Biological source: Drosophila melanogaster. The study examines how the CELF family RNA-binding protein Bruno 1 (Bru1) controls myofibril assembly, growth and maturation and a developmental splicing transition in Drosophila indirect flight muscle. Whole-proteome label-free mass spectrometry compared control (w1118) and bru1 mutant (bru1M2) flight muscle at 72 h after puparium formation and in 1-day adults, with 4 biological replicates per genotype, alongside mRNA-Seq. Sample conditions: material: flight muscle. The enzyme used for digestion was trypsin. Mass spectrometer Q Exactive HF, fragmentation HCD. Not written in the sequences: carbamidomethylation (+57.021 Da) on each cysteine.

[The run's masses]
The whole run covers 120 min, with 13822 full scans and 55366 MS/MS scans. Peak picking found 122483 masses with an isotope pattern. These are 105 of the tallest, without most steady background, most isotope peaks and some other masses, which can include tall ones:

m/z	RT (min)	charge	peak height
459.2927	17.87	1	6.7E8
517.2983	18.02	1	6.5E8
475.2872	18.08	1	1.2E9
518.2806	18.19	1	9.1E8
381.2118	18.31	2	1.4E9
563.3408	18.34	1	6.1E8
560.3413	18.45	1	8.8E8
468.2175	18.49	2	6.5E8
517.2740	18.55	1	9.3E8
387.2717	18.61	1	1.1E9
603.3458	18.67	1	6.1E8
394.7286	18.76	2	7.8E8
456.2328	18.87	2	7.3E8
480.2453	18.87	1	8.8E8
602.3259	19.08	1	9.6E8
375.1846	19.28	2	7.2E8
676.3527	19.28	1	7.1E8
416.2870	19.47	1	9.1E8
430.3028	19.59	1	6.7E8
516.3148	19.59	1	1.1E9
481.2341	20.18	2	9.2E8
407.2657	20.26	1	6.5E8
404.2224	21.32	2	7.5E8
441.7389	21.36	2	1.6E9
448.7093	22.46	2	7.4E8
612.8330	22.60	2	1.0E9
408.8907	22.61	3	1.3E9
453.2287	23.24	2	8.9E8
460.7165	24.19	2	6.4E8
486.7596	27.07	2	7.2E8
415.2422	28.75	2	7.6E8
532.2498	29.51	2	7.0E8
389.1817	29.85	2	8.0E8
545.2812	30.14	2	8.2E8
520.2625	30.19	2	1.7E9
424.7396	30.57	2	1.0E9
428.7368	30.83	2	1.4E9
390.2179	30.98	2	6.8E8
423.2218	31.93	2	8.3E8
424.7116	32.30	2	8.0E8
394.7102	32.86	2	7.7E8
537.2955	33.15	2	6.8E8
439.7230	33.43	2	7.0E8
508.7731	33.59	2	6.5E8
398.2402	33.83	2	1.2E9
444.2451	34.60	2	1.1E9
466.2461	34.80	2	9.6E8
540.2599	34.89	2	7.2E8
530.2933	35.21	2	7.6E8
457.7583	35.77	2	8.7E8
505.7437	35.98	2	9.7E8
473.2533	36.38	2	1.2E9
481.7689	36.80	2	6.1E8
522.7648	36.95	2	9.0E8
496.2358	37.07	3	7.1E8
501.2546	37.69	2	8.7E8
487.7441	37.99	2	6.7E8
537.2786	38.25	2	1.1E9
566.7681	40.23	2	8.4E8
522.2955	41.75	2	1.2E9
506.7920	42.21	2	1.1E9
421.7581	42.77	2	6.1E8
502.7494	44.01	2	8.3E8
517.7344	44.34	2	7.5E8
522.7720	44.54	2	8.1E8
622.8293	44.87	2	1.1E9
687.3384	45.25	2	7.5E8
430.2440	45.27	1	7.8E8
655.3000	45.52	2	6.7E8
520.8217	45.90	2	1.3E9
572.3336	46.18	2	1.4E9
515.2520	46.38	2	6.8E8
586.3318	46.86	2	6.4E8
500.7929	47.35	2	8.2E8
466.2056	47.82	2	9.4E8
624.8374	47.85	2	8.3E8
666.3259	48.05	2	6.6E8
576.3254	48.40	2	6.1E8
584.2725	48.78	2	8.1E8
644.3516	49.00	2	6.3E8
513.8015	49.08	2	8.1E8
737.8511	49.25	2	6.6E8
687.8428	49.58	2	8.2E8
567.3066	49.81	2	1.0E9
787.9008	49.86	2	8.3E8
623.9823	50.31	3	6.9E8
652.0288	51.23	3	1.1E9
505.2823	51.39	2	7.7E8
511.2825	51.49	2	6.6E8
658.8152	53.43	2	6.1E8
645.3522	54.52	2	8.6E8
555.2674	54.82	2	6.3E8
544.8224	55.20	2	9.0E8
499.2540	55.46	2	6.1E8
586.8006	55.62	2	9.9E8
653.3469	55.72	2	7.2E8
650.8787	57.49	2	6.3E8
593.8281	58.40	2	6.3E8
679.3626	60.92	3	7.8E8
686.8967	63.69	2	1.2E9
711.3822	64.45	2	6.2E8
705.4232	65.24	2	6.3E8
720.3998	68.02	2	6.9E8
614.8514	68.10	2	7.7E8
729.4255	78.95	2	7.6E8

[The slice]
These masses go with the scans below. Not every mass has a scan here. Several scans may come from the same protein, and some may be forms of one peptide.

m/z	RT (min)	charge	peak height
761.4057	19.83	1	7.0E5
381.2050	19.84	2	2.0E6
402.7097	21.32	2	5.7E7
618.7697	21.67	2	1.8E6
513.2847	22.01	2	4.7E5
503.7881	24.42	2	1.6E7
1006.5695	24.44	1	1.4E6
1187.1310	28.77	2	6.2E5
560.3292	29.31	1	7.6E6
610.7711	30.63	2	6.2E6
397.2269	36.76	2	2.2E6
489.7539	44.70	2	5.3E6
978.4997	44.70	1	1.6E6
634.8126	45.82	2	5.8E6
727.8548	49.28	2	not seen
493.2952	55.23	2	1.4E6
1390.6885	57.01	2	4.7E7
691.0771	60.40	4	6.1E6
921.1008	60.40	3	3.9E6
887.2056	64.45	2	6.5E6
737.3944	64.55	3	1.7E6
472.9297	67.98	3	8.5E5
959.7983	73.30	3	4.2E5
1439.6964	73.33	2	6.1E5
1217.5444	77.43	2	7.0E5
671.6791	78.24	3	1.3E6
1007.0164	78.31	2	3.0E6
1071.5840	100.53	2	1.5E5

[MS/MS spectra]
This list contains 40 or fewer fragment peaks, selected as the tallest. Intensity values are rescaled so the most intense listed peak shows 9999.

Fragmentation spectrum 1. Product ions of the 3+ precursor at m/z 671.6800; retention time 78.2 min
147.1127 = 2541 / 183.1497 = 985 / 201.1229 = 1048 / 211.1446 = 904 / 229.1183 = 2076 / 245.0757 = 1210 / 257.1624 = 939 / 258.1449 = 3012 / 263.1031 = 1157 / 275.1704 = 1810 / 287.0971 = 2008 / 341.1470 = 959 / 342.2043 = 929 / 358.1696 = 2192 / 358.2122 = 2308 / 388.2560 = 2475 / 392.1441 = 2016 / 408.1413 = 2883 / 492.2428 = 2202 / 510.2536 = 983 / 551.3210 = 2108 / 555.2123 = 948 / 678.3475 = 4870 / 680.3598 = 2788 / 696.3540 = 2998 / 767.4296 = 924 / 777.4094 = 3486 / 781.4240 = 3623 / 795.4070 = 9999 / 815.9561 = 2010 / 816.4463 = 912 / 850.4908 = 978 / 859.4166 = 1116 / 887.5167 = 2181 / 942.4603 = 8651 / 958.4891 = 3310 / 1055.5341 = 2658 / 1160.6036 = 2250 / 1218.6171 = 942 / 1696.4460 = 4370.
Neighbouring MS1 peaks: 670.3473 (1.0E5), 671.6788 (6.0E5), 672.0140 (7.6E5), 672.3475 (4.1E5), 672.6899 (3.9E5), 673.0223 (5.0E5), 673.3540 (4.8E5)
Best hit: VPDPSLSVYLFDEYLQK
Probability correct: 0.99
Protein: Ferritin light chain (Fer2LCH, Q9VA83)
Explained peaks: [(942.4603, "y7"), (678.3475, "b7-H2O"), (777.4094, "b8-H2O"), (958.4891, "b9"), (258.1449, "y2-NH3"), (696.3540, "b7"), (408.1413, "internal DEY"), (680.3598, "y5"), (1055.5341, "y8"), (147.1127, "y1"), (388.2560, "y3"), (551.3210, "y4"), (392.1441, "internal FDE"), (275.1704, "y2"), (245.0757, "internal DE"), (263.1031, "internal FD"), (201.1229, "internal SL"), (510.2536, "internal PDPSL"), (1218.6171, "b11"), (257.1624, "y2-H2O")]

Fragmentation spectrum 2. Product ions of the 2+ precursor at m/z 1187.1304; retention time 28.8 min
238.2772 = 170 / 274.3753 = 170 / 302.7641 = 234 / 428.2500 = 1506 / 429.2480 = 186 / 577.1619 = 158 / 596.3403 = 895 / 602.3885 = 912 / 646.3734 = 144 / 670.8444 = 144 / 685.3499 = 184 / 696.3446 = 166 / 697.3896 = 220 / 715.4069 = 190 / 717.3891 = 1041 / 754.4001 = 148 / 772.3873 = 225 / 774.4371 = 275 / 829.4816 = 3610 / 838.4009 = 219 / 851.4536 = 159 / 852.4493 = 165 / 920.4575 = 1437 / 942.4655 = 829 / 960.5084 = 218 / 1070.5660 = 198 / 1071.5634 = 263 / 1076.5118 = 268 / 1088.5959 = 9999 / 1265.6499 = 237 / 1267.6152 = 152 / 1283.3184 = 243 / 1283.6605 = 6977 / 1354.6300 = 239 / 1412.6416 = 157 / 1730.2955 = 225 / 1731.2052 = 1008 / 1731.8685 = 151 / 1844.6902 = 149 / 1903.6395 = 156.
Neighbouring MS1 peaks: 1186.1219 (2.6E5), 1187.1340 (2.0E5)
Best hit: none found

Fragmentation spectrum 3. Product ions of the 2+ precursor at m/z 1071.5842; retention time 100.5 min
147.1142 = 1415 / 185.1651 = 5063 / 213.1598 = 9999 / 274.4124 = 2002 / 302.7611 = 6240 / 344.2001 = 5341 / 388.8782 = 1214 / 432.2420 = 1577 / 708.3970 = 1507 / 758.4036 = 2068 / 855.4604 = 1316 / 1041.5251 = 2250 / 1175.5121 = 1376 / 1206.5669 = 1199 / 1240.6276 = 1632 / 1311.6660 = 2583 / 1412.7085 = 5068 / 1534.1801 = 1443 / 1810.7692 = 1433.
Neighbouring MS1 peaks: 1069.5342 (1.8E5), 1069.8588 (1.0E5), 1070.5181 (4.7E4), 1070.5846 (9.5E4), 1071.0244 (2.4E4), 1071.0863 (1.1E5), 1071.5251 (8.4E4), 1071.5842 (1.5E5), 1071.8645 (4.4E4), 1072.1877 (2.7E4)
Best hit: unknown
Part of the spectrum fits: IVMIGTLTAAQWFIYDAVK, charge 2, m/z 1070.58; its peaks: y1 147.1142, b2 213.1598, b3 344.2001, y4 432.2420, y6 708.3970, y7 855.4604, y11 1311.6660

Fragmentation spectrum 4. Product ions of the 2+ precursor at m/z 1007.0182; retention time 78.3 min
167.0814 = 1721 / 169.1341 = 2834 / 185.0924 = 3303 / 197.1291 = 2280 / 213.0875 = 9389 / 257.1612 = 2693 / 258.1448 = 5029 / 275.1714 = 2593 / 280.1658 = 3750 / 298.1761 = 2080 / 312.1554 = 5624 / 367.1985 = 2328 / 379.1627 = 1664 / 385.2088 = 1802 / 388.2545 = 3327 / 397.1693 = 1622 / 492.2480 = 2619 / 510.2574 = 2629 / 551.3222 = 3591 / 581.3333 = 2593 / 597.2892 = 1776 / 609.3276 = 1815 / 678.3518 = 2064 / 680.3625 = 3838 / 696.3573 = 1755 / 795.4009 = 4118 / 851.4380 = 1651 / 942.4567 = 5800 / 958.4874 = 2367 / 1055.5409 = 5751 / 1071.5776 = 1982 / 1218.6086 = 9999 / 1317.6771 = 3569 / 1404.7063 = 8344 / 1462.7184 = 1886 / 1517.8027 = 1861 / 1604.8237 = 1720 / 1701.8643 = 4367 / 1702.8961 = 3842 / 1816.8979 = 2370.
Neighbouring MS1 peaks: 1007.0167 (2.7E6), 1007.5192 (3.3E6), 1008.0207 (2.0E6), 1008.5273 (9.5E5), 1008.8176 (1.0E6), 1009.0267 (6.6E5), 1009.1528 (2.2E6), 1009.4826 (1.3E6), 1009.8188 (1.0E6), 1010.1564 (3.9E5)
Same neutral mass as scan 1, at another charge and at about the same time. Shared peaks include that scan's b7, b9, y2, y3, y4, y5, y7 and y8.
Best hit: VPDPSLSVYLFDEYLQK
Probability correct: 0.99
Protein: Ferritin light chain (Fer2LCH, Q9VA83)
Explained peaks: [(1218.6086, "y9"), (213.0875, "internal PD"), (1404.7063, "y11"), (942.4567, "y7"), (1055.5409, "y8"), (312.1554, "b3"), (258.1448, "y2-NH3"), (1701.8643, "y14"), (795.4009, "y6"), (680.3625, "y5"), (280.1658, "internal PSL-H2O"), (551.3222, "y4"), (1317.6771, "y10"), (388.2545, "y3"), (185.0924, "internal PS"), (169.1341, "a2"), (257.1612, "y2-H2O"), (510.2574, "internal PDPSL"), (275.1714, "y2"), (581.3333, "a6"), (1816.8979, "y15"), (958.4874, "b9"), (197.1291, "b2"), (298.1761, "internal PSL"), (678.3518, "b7-H2O"), (1071.5776, "b10"), (1462.7184, "b13"), (1517.8027, "y12"), (609.3276, "b6"), (385.2088, "internal PSLS"), (597.2892, "internal PDPSLS"), (696.3573, "b7"), (167.0814, "internal PS-H2O"), (1604.8237, "y13"), (851.4380, "y14²⁺"), (397.1693, "internal PDPS")]

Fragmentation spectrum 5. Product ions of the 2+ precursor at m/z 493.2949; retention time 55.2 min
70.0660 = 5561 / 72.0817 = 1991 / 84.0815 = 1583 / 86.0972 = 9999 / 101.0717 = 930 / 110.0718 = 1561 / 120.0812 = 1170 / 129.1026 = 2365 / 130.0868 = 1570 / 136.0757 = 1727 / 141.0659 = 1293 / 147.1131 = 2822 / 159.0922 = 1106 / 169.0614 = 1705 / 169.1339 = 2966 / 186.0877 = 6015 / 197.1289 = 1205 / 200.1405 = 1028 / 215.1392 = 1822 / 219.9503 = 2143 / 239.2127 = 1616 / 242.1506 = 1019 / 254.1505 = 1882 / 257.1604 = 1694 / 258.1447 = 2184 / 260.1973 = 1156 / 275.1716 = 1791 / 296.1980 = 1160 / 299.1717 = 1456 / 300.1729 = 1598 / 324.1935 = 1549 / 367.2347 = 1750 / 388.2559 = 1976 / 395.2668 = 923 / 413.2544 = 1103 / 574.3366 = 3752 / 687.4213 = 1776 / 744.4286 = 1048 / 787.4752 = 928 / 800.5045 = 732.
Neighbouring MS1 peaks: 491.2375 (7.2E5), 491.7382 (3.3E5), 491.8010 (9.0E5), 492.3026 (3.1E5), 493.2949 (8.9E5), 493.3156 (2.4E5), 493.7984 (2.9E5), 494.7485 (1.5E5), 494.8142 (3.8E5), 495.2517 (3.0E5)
Best hit: ANLLWLQK
Probability correct: 0.99
Protein: LP05054p (Dmel\CG3702, Q9VQX6)
Explained peaks: [(86.0972, "L/I immonium"), (186.0877, "b2"), (574.3366, "y4"), (147.1131, "y1"), (129.1026, "y1-H2O"), (258.1447, "y2-NH3"), (388.2559, "y3"), (275.1716, "y2"), (687.4213, "y5"), (169.0614, "b2-NH3"), (257.1604, "y2-H2O"), (300.1729, "internal LW"), (84.0815, "K-NH3 immonium"), (130.0868, "y1-NH3"), (299.1717, "b3"), (159.0922, "W immonium"), (413.2544, "internal LLW"), (242.1506, "internal LQ"), (101.0717, "Q immonium"), (800.5045, "y6")]

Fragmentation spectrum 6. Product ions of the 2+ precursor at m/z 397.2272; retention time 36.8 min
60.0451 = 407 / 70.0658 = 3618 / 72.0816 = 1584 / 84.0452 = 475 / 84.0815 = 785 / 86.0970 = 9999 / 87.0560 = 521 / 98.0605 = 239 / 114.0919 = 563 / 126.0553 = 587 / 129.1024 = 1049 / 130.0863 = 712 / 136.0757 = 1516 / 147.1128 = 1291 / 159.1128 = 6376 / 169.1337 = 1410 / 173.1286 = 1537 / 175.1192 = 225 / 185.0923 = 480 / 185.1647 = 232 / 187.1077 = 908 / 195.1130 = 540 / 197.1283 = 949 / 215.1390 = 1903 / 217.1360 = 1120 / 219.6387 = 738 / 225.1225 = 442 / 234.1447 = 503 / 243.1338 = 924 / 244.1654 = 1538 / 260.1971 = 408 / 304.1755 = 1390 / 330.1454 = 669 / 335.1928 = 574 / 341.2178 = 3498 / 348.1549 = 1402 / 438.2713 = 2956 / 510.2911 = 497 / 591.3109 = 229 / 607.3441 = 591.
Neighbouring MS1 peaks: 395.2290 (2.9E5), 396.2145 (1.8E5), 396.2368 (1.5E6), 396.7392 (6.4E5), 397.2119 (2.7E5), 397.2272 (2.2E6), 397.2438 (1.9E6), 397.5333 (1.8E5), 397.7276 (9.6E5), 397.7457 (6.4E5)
Best hit: SVPSYLK
Probability correct: 0.90
Protein: Uncharacterized protein CG45076 (CG45076, C0HK92)
Explained peaks: [(86.0970, "L/I immonium"), (159.1128, "a2"), (70.0658, "P immonium"), (72.0816, "V immonium"), (136.0757, "Y immonium"), (169.1337, "internal VP-CO"), (348.1549, "internal PSY"), (304.1755, "y5²⁺"), (147.1128, "y1"), (129.1024, "y1-H2O"), (197.1283, "internal VP"), (187.1077, "b2"), (84.0815, "K-NH3 immonium"), (130.0863, "y1-NH3"), (330.1454, "internal PSY-H2O"), (607.3441, "y5"), (510.2911, "y4"), (185.0923, "internal PS"), (260.1971, "y2"), (60.0451, "a1")]

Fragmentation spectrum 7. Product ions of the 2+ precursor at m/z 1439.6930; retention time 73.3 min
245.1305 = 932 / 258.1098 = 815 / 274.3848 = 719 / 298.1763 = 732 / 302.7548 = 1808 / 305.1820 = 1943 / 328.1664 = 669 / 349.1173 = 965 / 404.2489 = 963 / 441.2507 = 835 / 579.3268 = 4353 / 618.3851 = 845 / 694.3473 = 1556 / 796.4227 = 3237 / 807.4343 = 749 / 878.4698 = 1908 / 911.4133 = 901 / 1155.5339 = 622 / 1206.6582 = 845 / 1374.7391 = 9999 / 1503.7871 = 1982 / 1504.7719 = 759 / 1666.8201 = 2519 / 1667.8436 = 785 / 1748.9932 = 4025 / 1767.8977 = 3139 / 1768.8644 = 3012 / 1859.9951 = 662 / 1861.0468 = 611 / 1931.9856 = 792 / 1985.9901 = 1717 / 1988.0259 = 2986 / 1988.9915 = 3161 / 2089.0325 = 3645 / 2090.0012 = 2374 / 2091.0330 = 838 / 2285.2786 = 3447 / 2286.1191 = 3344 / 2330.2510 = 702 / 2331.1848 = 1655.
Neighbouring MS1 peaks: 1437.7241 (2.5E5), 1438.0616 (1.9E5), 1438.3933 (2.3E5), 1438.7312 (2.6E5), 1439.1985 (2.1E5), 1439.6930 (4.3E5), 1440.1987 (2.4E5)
Best hit: SCTPFPVTGYTYEPASQLALDAYVAR via the M+1 peak
Probability correct: 0.90
Protein: Uncharacterized protein CG45076 (CG45076, C0HK92)
Explained peaks: [(1374.7391, "y13"), (579.3268, "y5"), (2089.0325, "y19"), (1767.8977, "y16"), (1666.8201, "y15"), (1503.7871, "y14"), (878.4698, "y8"), (694.3473, "y6"), (349.1173, "b3"), (245.1305, "internal PF"), (1206.6582, "y11"), (441.2507, "internal PFPV"), (807.4343, "y7"), (298.1763, "internal PVT")]

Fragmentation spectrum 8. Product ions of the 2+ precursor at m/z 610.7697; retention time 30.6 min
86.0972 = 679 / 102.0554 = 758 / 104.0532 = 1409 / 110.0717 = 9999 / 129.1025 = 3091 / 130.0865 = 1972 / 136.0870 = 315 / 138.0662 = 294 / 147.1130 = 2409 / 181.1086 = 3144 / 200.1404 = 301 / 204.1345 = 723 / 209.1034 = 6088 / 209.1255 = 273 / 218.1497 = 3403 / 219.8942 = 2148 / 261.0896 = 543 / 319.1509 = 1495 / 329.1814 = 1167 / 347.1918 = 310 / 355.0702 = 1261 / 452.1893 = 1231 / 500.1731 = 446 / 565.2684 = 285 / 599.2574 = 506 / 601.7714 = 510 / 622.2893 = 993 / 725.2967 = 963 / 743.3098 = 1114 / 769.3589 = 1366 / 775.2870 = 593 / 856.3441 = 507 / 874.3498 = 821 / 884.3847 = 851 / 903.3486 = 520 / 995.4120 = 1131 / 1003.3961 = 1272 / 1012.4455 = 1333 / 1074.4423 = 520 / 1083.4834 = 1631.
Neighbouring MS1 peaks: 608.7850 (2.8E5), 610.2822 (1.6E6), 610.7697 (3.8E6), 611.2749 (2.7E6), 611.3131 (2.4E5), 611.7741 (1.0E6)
Best hit: HAQDFGSMEAK
Probability correct: 0.99
Protein: Small ribosomal subunit protein uS15m (bonsai, Q8WTC1)
Explained peaks: [(110.0717, "H immonium"), (209.1034, "b2"), (218.1497, "y2"), (181.1086, "a2"), (129.1025, "y1-H2O"), (147.1130, "y1"), (130.0865, "y1-NH3"), (1083.4834, "y10"), (319.1509, "b3-H2O"), (104.0532, "M immonium"), (769.3589, "y7"), (1012.4455, "y9"), (1003.3961, "b9"), (452.1893, "b4"), (329.1814, "y3-H2O"), (995.4120, "y9-NH3"), (743.3098, "b7"), (622.2893, "y6"), (725.2967, "b7-H2O"), (884.3847, "y8"), (874.3498, "b8"), (102.0554, "E immonium"), (261.0896, "internal ME"), (1074.4423, "b10"), (601.7714, "prec-H2O²⁺"), (856.3441, "b8-H2O"), (599.2574, "b5"), (347.1918, "y3"), (200.1404, "y2-H2O"), (565.2684, "y5")]

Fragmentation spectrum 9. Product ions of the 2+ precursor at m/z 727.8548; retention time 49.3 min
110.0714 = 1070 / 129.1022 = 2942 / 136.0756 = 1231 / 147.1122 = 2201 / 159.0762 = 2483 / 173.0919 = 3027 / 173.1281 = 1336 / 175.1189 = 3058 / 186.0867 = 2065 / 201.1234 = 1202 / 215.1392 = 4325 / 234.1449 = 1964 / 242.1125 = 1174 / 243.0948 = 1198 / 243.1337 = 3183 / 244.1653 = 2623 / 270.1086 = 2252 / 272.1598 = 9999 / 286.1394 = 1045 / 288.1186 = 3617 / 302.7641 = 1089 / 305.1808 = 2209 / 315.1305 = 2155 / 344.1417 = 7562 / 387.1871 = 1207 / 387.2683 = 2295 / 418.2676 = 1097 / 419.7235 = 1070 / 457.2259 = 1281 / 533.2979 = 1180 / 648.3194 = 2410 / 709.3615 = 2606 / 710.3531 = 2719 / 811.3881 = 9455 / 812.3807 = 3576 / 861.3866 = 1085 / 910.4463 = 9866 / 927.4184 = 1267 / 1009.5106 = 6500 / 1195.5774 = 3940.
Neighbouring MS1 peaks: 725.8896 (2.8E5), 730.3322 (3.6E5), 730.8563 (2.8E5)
Best hit: ASTGEVVYDDLASK
Probability correct: 0.99
Protein: Oligopeptide transporter 1 (CG32780, X2JCG8)
Explained peaks: [(272.1598, "internal LAS"), (910.4463, "y8"), (811.3881, "y7"), (1009.5106, "y9"), (1195.5774, "y11"), (288.1186, "internal TGE"), (129.1022, "y1-H2O"), (159.0762, "b2"), (648.3194, "y6"), (270.1086, "internal TGE-H2O"), (305.1808, "y3"), (147.1122, "y1"), (234.1449, "y2"), (136.0756, "Y immonium"), (387.1871, "internal TGEV"), (533.2979, "y5"), (242.1125, "b3-H2O"), (418.2676, "y4"), (286.1394, "internal GEV")]

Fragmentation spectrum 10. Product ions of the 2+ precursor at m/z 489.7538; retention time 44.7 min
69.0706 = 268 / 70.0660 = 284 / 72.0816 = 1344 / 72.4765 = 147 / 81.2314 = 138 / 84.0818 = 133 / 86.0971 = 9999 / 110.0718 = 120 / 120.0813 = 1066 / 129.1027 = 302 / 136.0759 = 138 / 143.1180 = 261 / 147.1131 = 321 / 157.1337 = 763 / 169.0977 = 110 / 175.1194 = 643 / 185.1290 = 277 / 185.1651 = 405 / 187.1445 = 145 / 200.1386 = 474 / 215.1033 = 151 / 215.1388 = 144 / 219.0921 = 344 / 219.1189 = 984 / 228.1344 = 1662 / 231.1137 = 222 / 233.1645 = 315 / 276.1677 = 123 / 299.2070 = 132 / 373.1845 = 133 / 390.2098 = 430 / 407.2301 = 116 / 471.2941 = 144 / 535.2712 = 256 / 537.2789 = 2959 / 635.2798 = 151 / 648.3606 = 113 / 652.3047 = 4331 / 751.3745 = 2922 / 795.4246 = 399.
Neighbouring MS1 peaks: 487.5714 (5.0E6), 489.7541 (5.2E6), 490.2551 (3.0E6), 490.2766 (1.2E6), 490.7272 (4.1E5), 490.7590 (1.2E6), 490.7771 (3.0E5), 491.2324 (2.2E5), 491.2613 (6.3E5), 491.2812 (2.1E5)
Best hit: GGIVDFNTR
Probability correct: 0.99
Protein: Ferritin light chain (Fer2LCH, Q9VA83)
Explained peaks: [(86.0971, "L/I immonium"), (652.3047, "y5"), (537.2789, "y4"), (751.3745, "y6"), (228.1344, "b3"), (72.0816, "V immonium"), (120.0813, "F immonium"), (175.1194, "y1"), (200.1386, "a3"), (390.2098, "y3"), (215.1033, "internal VD"), (635.2798, "y5-NH3"), (373.1845, "y3-NH3"), (276.1677, "y2")]

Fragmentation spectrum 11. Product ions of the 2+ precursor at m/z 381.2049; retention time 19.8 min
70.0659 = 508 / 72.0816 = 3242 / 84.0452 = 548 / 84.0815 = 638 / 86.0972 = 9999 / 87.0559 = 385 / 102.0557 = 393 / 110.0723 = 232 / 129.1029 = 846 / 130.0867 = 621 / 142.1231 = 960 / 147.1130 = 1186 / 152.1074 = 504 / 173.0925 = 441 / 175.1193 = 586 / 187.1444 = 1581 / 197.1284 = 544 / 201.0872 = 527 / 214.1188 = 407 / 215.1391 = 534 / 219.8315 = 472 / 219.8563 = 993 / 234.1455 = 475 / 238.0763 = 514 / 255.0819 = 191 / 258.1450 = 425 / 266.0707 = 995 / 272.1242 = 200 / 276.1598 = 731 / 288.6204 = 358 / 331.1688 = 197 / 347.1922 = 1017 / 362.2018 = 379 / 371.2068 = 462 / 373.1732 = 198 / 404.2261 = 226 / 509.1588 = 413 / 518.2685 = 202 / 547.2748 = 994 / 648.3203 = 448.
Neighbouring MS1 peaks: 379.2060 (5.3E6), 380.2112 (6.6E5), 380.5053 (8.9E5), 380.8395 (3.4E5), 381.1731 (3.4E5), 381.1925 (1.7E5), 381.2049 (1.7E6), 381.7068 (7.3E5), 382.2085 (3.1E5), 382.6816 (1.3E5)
Best hit: LTAEAEK
Probability correct: 0.99
Protein: Uncharacterized protein CG45076 (CG45076, C0HK92)
Explained peaks: [(86.0972, "L/I immonium"), (187.1444, "a2"), (147.1130, "y1"), (347.1922, "y3"), (547.2748, "y5"), (129.1029, "y1-H2O"), (84.0815, "K-NH3 immonium"), (130.0867, "y1-NH3"), (84.0452, "E-H2O immonium"), (197.1284, "b2-H2O"), (215.1391, "b2"), (201.0872, "internal AE"), (648.3203, "y6"), (173.0925, "internal TA"), (258.1450, "y2-H2O"), (102.0557, "E immonium"), (272.1242, "internal AEA"), (373.1732, "internal TAEA")]

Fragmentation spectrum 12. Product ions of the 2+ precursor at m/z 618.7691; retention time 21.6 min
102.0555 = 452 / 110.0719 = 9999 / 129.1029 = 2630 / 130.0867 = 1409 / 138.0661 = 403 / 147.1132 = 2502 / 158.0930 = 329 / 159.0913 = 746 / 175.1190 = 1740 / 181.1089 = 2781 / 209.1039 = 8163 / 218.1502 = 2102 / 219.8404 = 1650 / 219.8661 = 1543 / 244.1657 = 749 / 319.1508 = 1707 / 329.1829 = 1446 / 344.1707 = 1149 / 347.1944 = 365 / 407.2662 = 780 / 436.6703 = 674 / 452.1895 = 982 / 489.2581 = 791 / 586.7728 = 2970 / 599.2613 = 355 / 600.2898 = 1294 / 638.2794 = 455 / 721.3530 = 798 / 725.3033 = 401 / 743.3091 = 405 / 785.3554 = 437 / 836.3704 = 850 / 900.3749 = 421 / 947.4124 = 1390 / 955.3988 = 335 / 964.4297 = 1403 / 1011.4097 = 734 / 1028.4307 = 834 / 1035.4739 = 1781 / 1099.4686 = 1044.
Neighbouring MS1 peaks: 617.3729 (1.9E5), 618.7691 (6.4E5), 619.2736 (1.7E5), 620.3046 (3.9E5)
Against scan 8, this peptide measures about 16.00 Da heavier. Shared peaks include that scan's b2, b4, b5, b7, y1, y2 and y3. Shifted by that mass: scan 8's y6 to 638.2794, y7 to 785.3554, y8 to 900.3749, y9 to 1028.4307, y10 to 1099.4686.
Best hit: HAQDFGSM(+15.99)EAK
Probability correct: 0.99
Protein: Small ribosomal subunit protein uS15m (bonsai, Q8WTC1)
Explained peaks: [(110.0719, "H immonium"), (209.1039, "b2"), (586.7728, "prec-CH4SO²⁺"), (181.1089, "a2"), (129.1029, "y1-H2O"), (147.1132, "y1"), (218.1502, "y2"), (1035.4739, "y10-CH4SO"), (319.1508, "b3-H2O"), (329.1829, "y3-H2O"), (130.0867, "y1-NH3"), (1099.4686, "y10"), (452.1895, "b4"), (1028.4307, "y9"), (721.3530, "y7-CH4SO"), (1011.4097, "y9-NH3"), (436.6703, "b8-H2O²⁺"), (638.2794, "y6"), (102.0555, "E immonium"), (785.3554, "y7"), (900.3749, "y8"), (743.3091, "b7"), (725.3033, "b7-H2O"), (347.1944, "y3"), (599.2613, "b5")]

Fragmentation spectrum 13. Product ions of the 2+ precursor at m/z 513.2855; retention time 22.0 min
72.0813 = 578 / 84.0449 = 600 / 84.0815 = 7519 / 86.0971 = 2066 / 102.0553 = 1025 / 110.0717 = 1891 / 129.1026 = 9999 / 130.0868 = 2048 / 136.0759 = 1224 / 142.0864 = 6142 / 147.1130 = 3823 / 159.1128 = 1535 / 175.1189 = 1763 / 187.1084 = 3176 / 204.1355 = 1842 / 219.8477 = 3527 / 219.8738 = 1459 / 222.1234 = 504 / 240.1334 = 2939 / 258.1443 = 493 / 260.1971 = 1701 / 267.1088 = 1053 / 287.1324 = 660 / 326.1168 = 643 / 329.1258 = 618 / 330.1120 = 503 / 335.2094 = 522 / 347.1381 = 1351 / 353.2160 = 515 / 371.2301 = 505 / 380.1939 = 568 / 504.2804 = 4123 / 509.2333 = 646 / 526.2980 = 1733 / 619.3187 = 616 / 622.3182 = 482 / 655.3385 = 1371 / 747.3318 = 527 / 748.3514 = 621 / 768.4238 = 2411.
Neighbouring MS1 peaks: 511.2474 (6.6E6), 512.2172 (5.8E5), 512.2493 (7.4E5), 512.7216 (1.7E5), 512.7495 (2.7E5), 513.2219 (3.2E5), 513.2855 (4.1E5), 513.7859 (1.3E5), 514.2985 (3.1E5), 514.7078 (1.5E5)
Best hit: EKLEHELK
Probability correct: 0.99
Protein: LP05054p (Dmel\CG3702, Q9VQX6)
Explained peaks: [(129.1026, "y1-H2O"), (84.0815, "K-NH3 immonium"), (504.2804, "prec-H2O²⁺"), (147.1130, "y1"), (240.1334, "b2-H2O"), (768.4238, "y6"), (86.0971, "L/I immonium"), (130.0868, "y1-NH3"), (110.0717, "H immonium"), (526.2980, "y4"), (260.1971, "y2"), (655.3385, "y5"), (102.0553, "a1"), (509.2333, "internal LEHE"), (619.3187, "b5-H2O"), (84.0449, "E-H2O immonium"), (380.1939, "internal LEH"), (353.2160, "b3-H2O"), (371.2301, "b3"), (258.1443, "b2")]

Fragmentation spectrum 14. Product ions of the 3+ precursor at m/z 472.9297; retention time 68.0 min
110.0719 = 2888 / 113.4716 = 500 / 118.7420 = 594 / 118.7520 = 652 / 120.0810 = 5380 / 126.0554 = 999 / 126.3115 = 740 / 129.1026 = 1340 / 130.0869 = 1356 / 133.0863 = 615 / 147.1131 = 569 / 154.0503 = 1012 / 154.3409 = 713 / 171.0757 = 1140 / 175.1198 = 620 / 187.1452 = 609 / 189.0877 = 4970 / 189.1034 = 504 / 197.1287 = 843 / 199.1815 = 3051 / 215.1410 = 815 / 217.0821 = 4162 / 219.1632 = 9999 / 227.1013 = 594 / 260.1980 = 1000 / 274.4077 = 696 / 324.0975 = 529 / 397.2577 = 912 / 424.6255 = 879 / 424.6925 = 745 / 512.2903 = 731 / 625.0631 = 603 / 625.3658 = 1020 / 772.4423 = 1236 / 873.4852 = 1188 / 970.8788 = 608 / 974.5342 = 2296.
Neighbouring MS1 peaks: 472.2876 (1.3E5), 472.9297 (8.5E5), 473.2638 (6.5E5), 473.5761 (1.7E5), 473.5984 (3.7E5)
Best hit: SELITTFLDHIK
Probability correct: 0.99
Protein: Cullin-2 (Cul2, Q9V9R2)
Explained peaks: [(120.0810, "F immonium"), (189.0877, "a2"), (217.0821, "b2"), (110.0719, "H immonium"), (974.5342, "y8"), (130.0869, "y1-NH3"), (129.1026, "y1-H2O"), (772.4423, "y6"), (873.4852, "y7"), (625.3658, "y5"), (260.1980, "y2"), (397.2577, "y3"), (197.1287, "internal IT-H2O"), (215.1410, "internal IT"), (512.2903, "y4"), (187.1452, "internal IT-CO"), (147.1131, "y1")]

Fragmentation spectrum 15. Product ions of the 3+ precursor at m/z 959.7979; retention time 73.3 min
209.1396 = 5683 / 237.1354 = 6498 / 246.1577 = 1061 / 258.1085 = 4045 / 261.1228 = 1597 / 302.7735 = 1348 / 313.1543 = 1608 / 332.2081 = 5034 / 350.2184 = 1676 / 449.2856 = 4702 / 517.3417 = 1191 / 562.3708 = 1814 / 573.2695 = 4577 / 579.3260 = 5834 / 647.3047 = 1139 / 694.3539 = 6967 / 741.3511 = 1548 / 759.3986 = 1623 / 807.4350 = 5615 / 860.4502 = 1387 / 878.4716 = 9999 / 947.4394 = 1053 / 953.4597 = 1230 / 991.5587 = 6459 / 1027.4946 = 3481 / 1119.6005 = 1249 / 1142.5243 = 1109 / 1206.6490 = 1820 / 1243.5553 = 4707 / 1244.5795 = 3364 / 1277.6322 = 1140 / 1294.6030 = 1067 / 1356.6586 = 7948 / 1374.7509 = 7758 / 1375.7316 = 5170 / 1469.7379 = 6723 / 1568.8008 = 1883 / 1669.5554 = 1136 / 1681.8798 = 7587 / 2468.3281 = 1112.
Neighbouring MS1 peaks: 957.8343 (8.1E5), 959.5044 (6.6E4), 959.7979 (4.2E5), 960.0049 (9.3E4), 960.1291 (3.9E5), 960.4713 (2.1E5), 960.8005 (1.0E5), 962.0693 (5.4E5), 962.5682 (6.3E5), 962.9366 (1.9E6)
Best hit: SCTPFPVTGYTYEPASQLALDAYVAR
Probability correct: 0.90
Protein: Uncharacterized protein CG45076 (CG45076, C0HK92)
Explained peaks: [(878.4716, "y8"), (1374.7509, "y13"), (694.3539, "y6"), (991.5587, "y9"), (579.3260, "y5"), (807.4350, "y7"), (1206.6490, "y11"), (860.4502, "y8-H2O"), (1119.6005, "y10"), (246.1577, "y2"), (947.4394, "b9")]

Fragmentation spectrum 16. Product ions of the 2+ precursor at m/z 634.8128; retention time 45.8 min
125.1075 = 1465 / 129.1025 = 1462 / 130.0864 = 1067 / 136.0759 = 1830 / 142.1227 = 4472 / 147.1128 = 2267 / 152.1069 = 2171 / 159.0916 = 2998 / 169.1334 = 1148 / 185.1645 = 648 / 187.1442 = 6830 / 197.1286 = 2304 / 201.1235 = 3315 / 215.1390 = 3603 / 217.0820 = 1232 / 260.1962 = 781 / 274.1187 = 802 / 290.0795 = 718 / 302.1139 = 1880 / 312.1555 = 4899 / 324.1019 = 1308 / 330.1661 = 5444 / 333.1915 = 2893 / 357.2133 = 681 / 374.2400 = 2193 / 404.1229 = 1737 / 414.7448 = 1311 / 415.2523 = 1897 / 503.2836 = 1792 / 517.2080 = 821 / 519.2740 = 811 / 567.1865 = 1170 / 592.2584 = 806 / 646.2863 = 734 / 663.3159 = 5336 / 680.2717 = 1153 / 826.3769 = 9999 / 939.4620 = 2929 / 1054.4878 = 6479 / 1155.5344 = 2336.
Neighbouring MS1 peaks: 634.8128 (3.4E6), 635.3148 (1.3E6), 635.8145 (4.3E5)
Best hit: LTDIYCENLK
Probability correct: 0.99
Protein: Small ribosomal subunit protein uS15m (bonsai, Q8WTC1)
Explained peaks: [(826.3769, "y6"), (187.1442, "a2"), (1054.4878, "y8"), (330.1661, "b3"), (663.3159, "y5"), (312.1555, "b3-H2O"), (215.1390, "b2"), (939.4620, "y7"), (1155.5344, "y9"), (197.1286, "b2-H2O"), (147.1128, "y1"), (374.2400, "y3"), (136.0759, "Y immonium"), (503.2836, "y4"), (404.1229, "internal CEN"), (129.1025, "y1-H2O"), (324.1019, "internal YC"), (217.0820, "internal TD"), (567.1865, "internal YCEN"), (130.0864, "y1-NH3"), (517.2080, "internal CENL"), (260.1962, "y2"), (646.2863, "y5-NH3"), (290.0795, "internal CE"), (357.2133, "y3-NH3")]

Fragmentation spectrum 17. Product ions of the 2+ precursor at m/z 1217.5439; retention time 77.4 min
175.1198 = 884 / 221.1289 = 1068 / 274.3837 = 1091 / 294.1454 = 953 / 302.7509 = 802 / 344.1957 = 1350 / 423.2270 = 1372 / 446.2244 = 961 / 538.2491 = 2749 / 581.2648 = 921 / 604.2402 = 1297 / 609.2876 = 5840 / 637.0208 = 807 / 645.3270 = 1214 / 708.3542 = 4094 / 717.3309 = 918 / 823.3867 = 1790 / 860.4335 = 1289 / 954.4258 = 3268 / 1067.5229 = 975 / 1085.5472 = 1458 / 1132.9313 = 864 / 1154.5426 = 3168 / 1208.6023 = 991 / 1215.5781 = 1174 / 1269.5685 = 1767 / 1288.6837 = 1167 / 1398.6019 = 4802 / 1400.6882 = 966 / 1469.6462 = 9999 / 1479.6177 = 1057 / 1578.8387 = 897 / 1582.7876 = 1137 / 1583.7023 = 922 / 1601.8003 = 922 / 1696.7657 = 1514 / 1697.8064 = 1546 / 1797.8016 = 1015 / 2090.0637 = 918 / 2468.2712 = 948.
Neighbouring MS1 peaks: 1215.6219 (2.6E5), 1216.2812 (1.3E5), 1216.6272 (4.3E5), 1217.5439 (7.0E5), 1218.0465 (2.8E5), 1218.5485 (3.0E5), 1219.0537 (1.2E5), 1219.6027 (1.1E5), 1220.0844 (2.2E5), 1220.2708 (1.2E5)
Best hit: FTIDCTNIAEDSIMDVADFEK
Probability correct: 0.99
Protein: Large ribosomal subunit protein eL22 (RpL22, P50887)
Explained peaks: [(1469.6462, "y13"), (609.2876, "y5"), (1398.6019, "y12"), (708.3542, "y6"), (954.4258, "y8"), (1154.5426, "y10"), (538.2491, "y4"), (823.3867, "y7"), (1269.5685, "y11"), (1696.7657, "y15"), (423.2270, "y3"), (344.1957, "b3-H2O"), (221.1289, "a2"), (1797.8016, "y16"), (1067.5229, "y9")]

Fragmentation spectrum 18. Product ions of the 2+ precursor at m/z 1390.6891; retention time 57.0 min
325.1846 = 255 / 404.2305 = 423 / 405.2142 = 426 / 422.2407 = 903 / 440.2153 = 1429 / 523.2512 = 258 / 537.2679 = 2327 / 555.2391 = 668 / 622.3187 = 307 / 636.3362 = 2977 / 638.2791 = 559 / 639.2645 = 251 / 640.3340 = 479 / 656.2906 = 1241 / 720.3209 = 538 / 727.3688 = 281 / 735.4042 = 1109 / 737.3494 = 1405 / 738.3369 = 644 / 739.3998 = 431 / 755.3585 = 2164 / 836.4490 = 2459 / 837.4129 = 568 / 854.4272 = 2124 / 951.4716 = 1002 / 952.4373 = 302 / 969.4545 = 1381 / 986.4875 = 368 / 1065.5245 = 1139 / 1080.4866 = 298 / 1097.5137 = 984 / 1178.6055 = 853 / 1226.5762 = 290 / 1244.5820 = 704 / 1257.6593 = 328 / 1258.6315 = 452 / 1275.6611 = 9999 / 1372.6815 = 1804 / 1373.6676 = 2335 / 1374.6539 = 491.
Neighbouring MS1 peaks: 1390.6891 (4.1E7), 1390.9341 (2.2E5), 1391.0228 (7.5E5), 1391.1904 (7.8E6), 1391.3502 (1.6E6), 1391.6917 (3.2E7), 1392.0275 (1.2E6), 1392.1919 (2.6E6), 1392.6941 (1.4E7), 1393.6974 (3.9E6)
Best hit: not identified

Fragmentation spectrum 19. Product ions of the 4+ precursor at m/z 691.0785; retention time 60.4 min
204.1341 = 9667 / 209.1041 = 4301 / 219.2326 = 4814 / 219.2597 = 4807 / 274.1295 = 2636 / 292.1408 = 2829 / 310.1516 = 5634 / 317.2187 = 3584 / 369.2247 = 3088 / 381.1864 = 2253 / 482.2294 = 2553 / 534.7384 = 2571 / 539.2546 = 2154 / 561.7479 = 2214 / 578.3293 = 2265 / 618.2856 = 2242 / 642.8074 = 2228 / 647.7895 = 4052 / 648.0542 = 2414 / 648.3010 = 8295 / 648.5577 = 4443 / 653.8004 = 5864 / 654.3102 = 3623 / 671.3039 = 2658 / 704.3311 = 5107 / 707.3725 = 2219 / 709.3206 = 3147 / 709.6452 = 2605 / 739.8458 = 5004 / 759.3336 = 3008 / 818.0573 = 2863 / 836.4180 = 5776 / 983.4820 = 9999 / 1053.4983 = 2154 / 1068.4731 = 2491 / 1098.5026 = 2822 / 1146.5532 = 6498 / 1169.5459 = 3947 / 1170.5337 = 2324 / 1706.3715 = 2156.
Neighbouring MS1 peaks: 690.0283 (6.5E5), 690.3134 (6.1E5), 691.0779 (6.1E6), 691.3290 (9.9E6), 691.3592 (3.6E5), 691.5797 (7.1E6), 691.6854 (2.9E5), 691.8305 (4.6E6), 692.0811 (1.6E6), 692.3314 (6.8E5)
Best hit: ATHATDAERDPELAHYFEENFLGK
Probability correct: 0.99
Protein: Ferritin light chain (Fer2LCH, Q9VA83)
Explained peaks: [(983.4820, "y8"), (204.1341, "y2"), (1146.5532, "y9"), (836.4180, "y7"), (310.1516, "b3"), (704.3311, "b13²⁺"), (739.8458, "b14²⁺"), (209.1041, "internal HA"), (647.7895, "b12²⁺"), (317.2187, "y3"), (818.0573, "y21³⁺"), (292.1408, "b3-H2O"), (534.7384, "b10²⁺"), (482.2294, "b5"), (1068.4731, "b10"), (648.0542, "y22⁴⁺"), (578.3293, "y5"), (381.1864, "b4"), (707.3725, "y6"), (539.2546, "b15³⁺")]

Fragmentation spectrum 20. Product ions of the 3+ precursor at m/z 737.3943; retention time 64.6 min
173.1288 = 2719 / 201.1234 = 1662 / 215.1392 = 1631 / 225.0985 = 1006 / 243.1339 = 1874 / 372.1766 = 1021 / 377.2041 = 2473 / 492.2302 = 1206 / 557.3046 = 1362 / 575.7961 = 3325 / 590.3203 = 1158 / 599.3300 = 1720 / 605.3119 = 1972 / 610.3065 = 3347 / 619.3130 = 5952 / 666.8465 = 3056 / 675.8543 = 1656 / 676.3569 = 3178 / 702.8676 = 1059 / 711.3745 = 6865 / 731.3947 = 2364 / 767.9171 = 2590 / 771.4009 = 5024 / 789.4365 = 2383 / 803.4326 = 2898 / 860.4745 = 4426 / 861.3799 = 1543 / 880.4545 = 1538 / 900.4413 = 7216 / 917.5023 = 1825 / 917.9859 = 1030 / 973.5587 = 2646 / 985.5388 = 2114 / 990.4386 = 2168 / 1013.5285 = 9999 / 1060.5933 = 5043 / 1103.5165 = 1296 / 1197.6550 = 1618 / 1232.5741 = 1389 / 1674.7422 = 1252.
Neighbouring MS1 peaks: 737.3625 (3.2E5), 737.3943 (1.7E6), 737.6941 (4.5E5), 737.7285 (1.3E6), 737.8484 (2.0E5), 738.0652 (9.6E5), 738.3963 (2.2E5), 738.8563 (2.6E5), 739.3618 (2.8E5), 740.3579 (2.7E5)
Best hit: RGTLEVDELHSLALALDTEK
Probability correct: 0.99
Protein: Ferritin light chain (Fer2LCH, Q9VA83)
Explained peaks: [(1013.5285, "b9"), (900.4413, "b8"), (711.3745, "b13²⁺"), (619.3130, "b11²⁺"), (1060.5933, "y10"), (771.4009, "b7"), (860.4745, "y8"), (610.3065, "b11-H2O²⁺"), (575.7961, "b10²⁺"), (676.3569, "y6"), (666.8465, "b12-H2O²⁺"), (803.4326, "b15²⁺"), (173.1288, "internal SL-CO"), (973.5587, "y9"), (767.9171, "b14²⁺"), (377.2041, "y3"), (789.4365, "y7"), (731.3947, "prec-H2O³⁺"), (985.5388, "a9"), (605.3119, "y5"), (243.1339, "internal LE"), (917.5023, "b17²⁺"), (599.3300, "y11²⁺"), (201.1234, "internal SL"), (675.8543, "b12²⁺"), (215.1392, "internal TL"), (1197.6550, "y11"), (557.3046, "b5"), (492.2302, "y4"), (590.3203, "y11-H2O²⁺"), (702.8676, "b13-NH3²⁺"), (225.0985, "internal HS")]

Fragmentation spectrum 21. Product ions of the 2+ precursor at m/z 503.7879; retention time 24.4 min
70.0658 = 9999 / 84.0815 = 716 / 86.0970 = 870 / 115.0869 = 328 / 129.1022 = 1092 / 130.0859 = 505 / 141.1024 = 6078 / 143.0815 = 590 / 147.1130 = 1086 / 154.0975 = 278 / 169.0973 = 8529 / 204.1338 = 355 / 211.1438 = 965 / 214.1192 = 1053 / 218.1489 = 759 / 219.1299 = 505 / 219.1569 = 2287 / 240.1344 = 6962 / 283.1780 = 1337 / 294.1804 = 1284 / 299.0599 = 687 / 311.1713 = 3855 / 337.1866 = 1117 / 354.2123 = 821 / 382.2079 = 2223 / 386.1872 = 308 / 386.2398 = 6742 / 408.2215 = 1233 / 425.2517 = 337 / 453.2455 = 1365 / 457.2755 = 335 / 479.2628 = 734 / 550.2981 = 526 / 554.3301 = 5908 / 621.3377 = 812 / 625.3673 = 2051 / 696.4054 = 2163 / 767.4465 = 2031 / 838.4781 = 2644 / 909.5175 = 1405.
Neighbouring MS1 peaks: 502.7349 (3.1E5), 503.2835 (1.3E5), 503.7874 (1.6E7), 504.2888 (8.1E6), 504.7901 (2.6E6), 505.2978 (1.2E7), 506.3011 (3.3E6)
Best hit: PAAAAAPAPAAK
Probability correct: 0.90
Explained peaks: [(70.0658, "P immonium"), (169.0973, "b2"), (240.1344, "b3"), (386.2398, "y4"), (141.1024, "a2"), (554.3301, "y6"), (311.1713, "b4"), (838.4781, "y10"), (382.2079, "b5"), (696.4054, "y8"), (625.3673, "y7"), (767.4465, "y9"), (909.5175, "y11"), (453.2455, "b6"), (283.1780, "a4"), (408.2215, "internal PAPAA"), (337.1866, "internal APAP"), (129.1022, "y1-H2O"), (147.1130, "y1"), (214.1192, "internal AAA"), (354.2123, "a5"), (621.3377, "b8"), (218.1489, "y2"), (84.0815, "K-NH3 immonium"), (143.0815, "internal AA"), (550.2981, "b7"), (130.0859, "y1-NH3"), (425.2517, "a6"), (457.2755, "y5"), (115.0869, "internal AA-CO")]

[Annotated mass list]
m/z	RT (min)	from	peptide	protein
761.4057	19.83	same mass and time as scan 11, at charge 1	LTAEAEK	CG45076
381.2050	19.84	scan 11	LTAEAEK	CG45076
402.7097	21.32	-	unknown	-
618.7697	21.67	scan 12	HAQDFGSM(+15.99)EAK	bonsai
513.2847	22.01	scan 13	EKLEHELK	LP05054p (Q9VQX6)
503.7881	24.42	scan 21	PAAAAAPAPAAK	-
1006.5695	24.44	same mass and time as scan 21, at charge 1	PAAAAAPAPAAK	-
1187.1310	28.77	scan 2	unknown	-
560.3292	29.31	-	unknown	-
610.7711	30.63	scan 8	HAQDFGSMEAK	bonsai
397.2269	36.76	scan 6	SVPSYLK	CG45076
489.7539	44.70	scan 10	GGIVDFNTR	Fer2LCH
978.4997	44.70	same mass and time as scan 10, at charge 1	GGIVDFNTR	Fer2LCH
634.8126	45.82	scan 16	LTDIYCENLK	bonsai
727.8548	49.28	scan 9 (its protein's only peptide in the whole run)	ASTGEVVYDDLASK	Oligopeptide transporter 1 (X2JCG8) (rests on one peptide)
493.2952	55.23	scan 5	ANLLWLQK	LP05054p (Q9VQX6)
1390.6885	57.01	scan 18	unknown	-
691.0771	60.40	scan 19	ATHATDAERDPELAHYFEENFLGK	Fer2LCH
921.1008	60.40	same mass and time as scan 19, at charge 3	ATHATDAERDPELAHYFEENFLGK	Fer2LCH
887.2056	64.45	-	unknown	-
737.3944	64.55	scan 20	RGTLEVDELHSLALALDTEK	Fer2LCH
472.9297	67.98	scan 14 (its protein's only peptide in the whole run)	SELITTFLDHIK	Cul2 (rests on one peptide)
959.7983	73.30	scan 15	SCTPFPVTGYTYEPASQLALDAYVAR	CG45076
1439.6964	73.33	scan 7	SCTPFPVTGYTYEPASQLALDAYVAR via the M+1 peak	CG45076
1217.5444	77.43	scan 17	FTIDCTNIAEDSIMDVADFEK	RpL22
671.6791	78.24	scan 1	VPDPSLSVYLFDEYLQK	Fer2LCH
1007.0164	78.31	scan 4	VPDPSLSVYLFDEYLQK	Fer2LCH
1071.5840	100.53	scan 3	unknown	-

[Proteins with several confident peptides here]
- Scans 1, 4, 10, 19 and 20: 4 peptides of Ferritin light chain (Fer2LCH, Q9VA83). These scans cover residues 115-123, 134-153, 166-189 and 210-226 of its 227 residues.
- Scans 5 and 13: 2 peptides of LP05054p (Dmel\CG3702, Q9VQX6). These scans cover residues 120-127 and 213-220 of its 641 residues.
- Scans 6, 7, 11 and 15: 3 peptides of Uncharacterized protein CG45076 (CG45076, C0HK92). These scans cover residues 171-177, 228-253 and 356-362 of its 619 residues.
- Scans 8, 12 and 16: 2 peptides of Small ribosomal subunit protein uS15m (bonsai, Q8WTC1). These scans cover residues 103-113 and 193-202 of its 280 residues.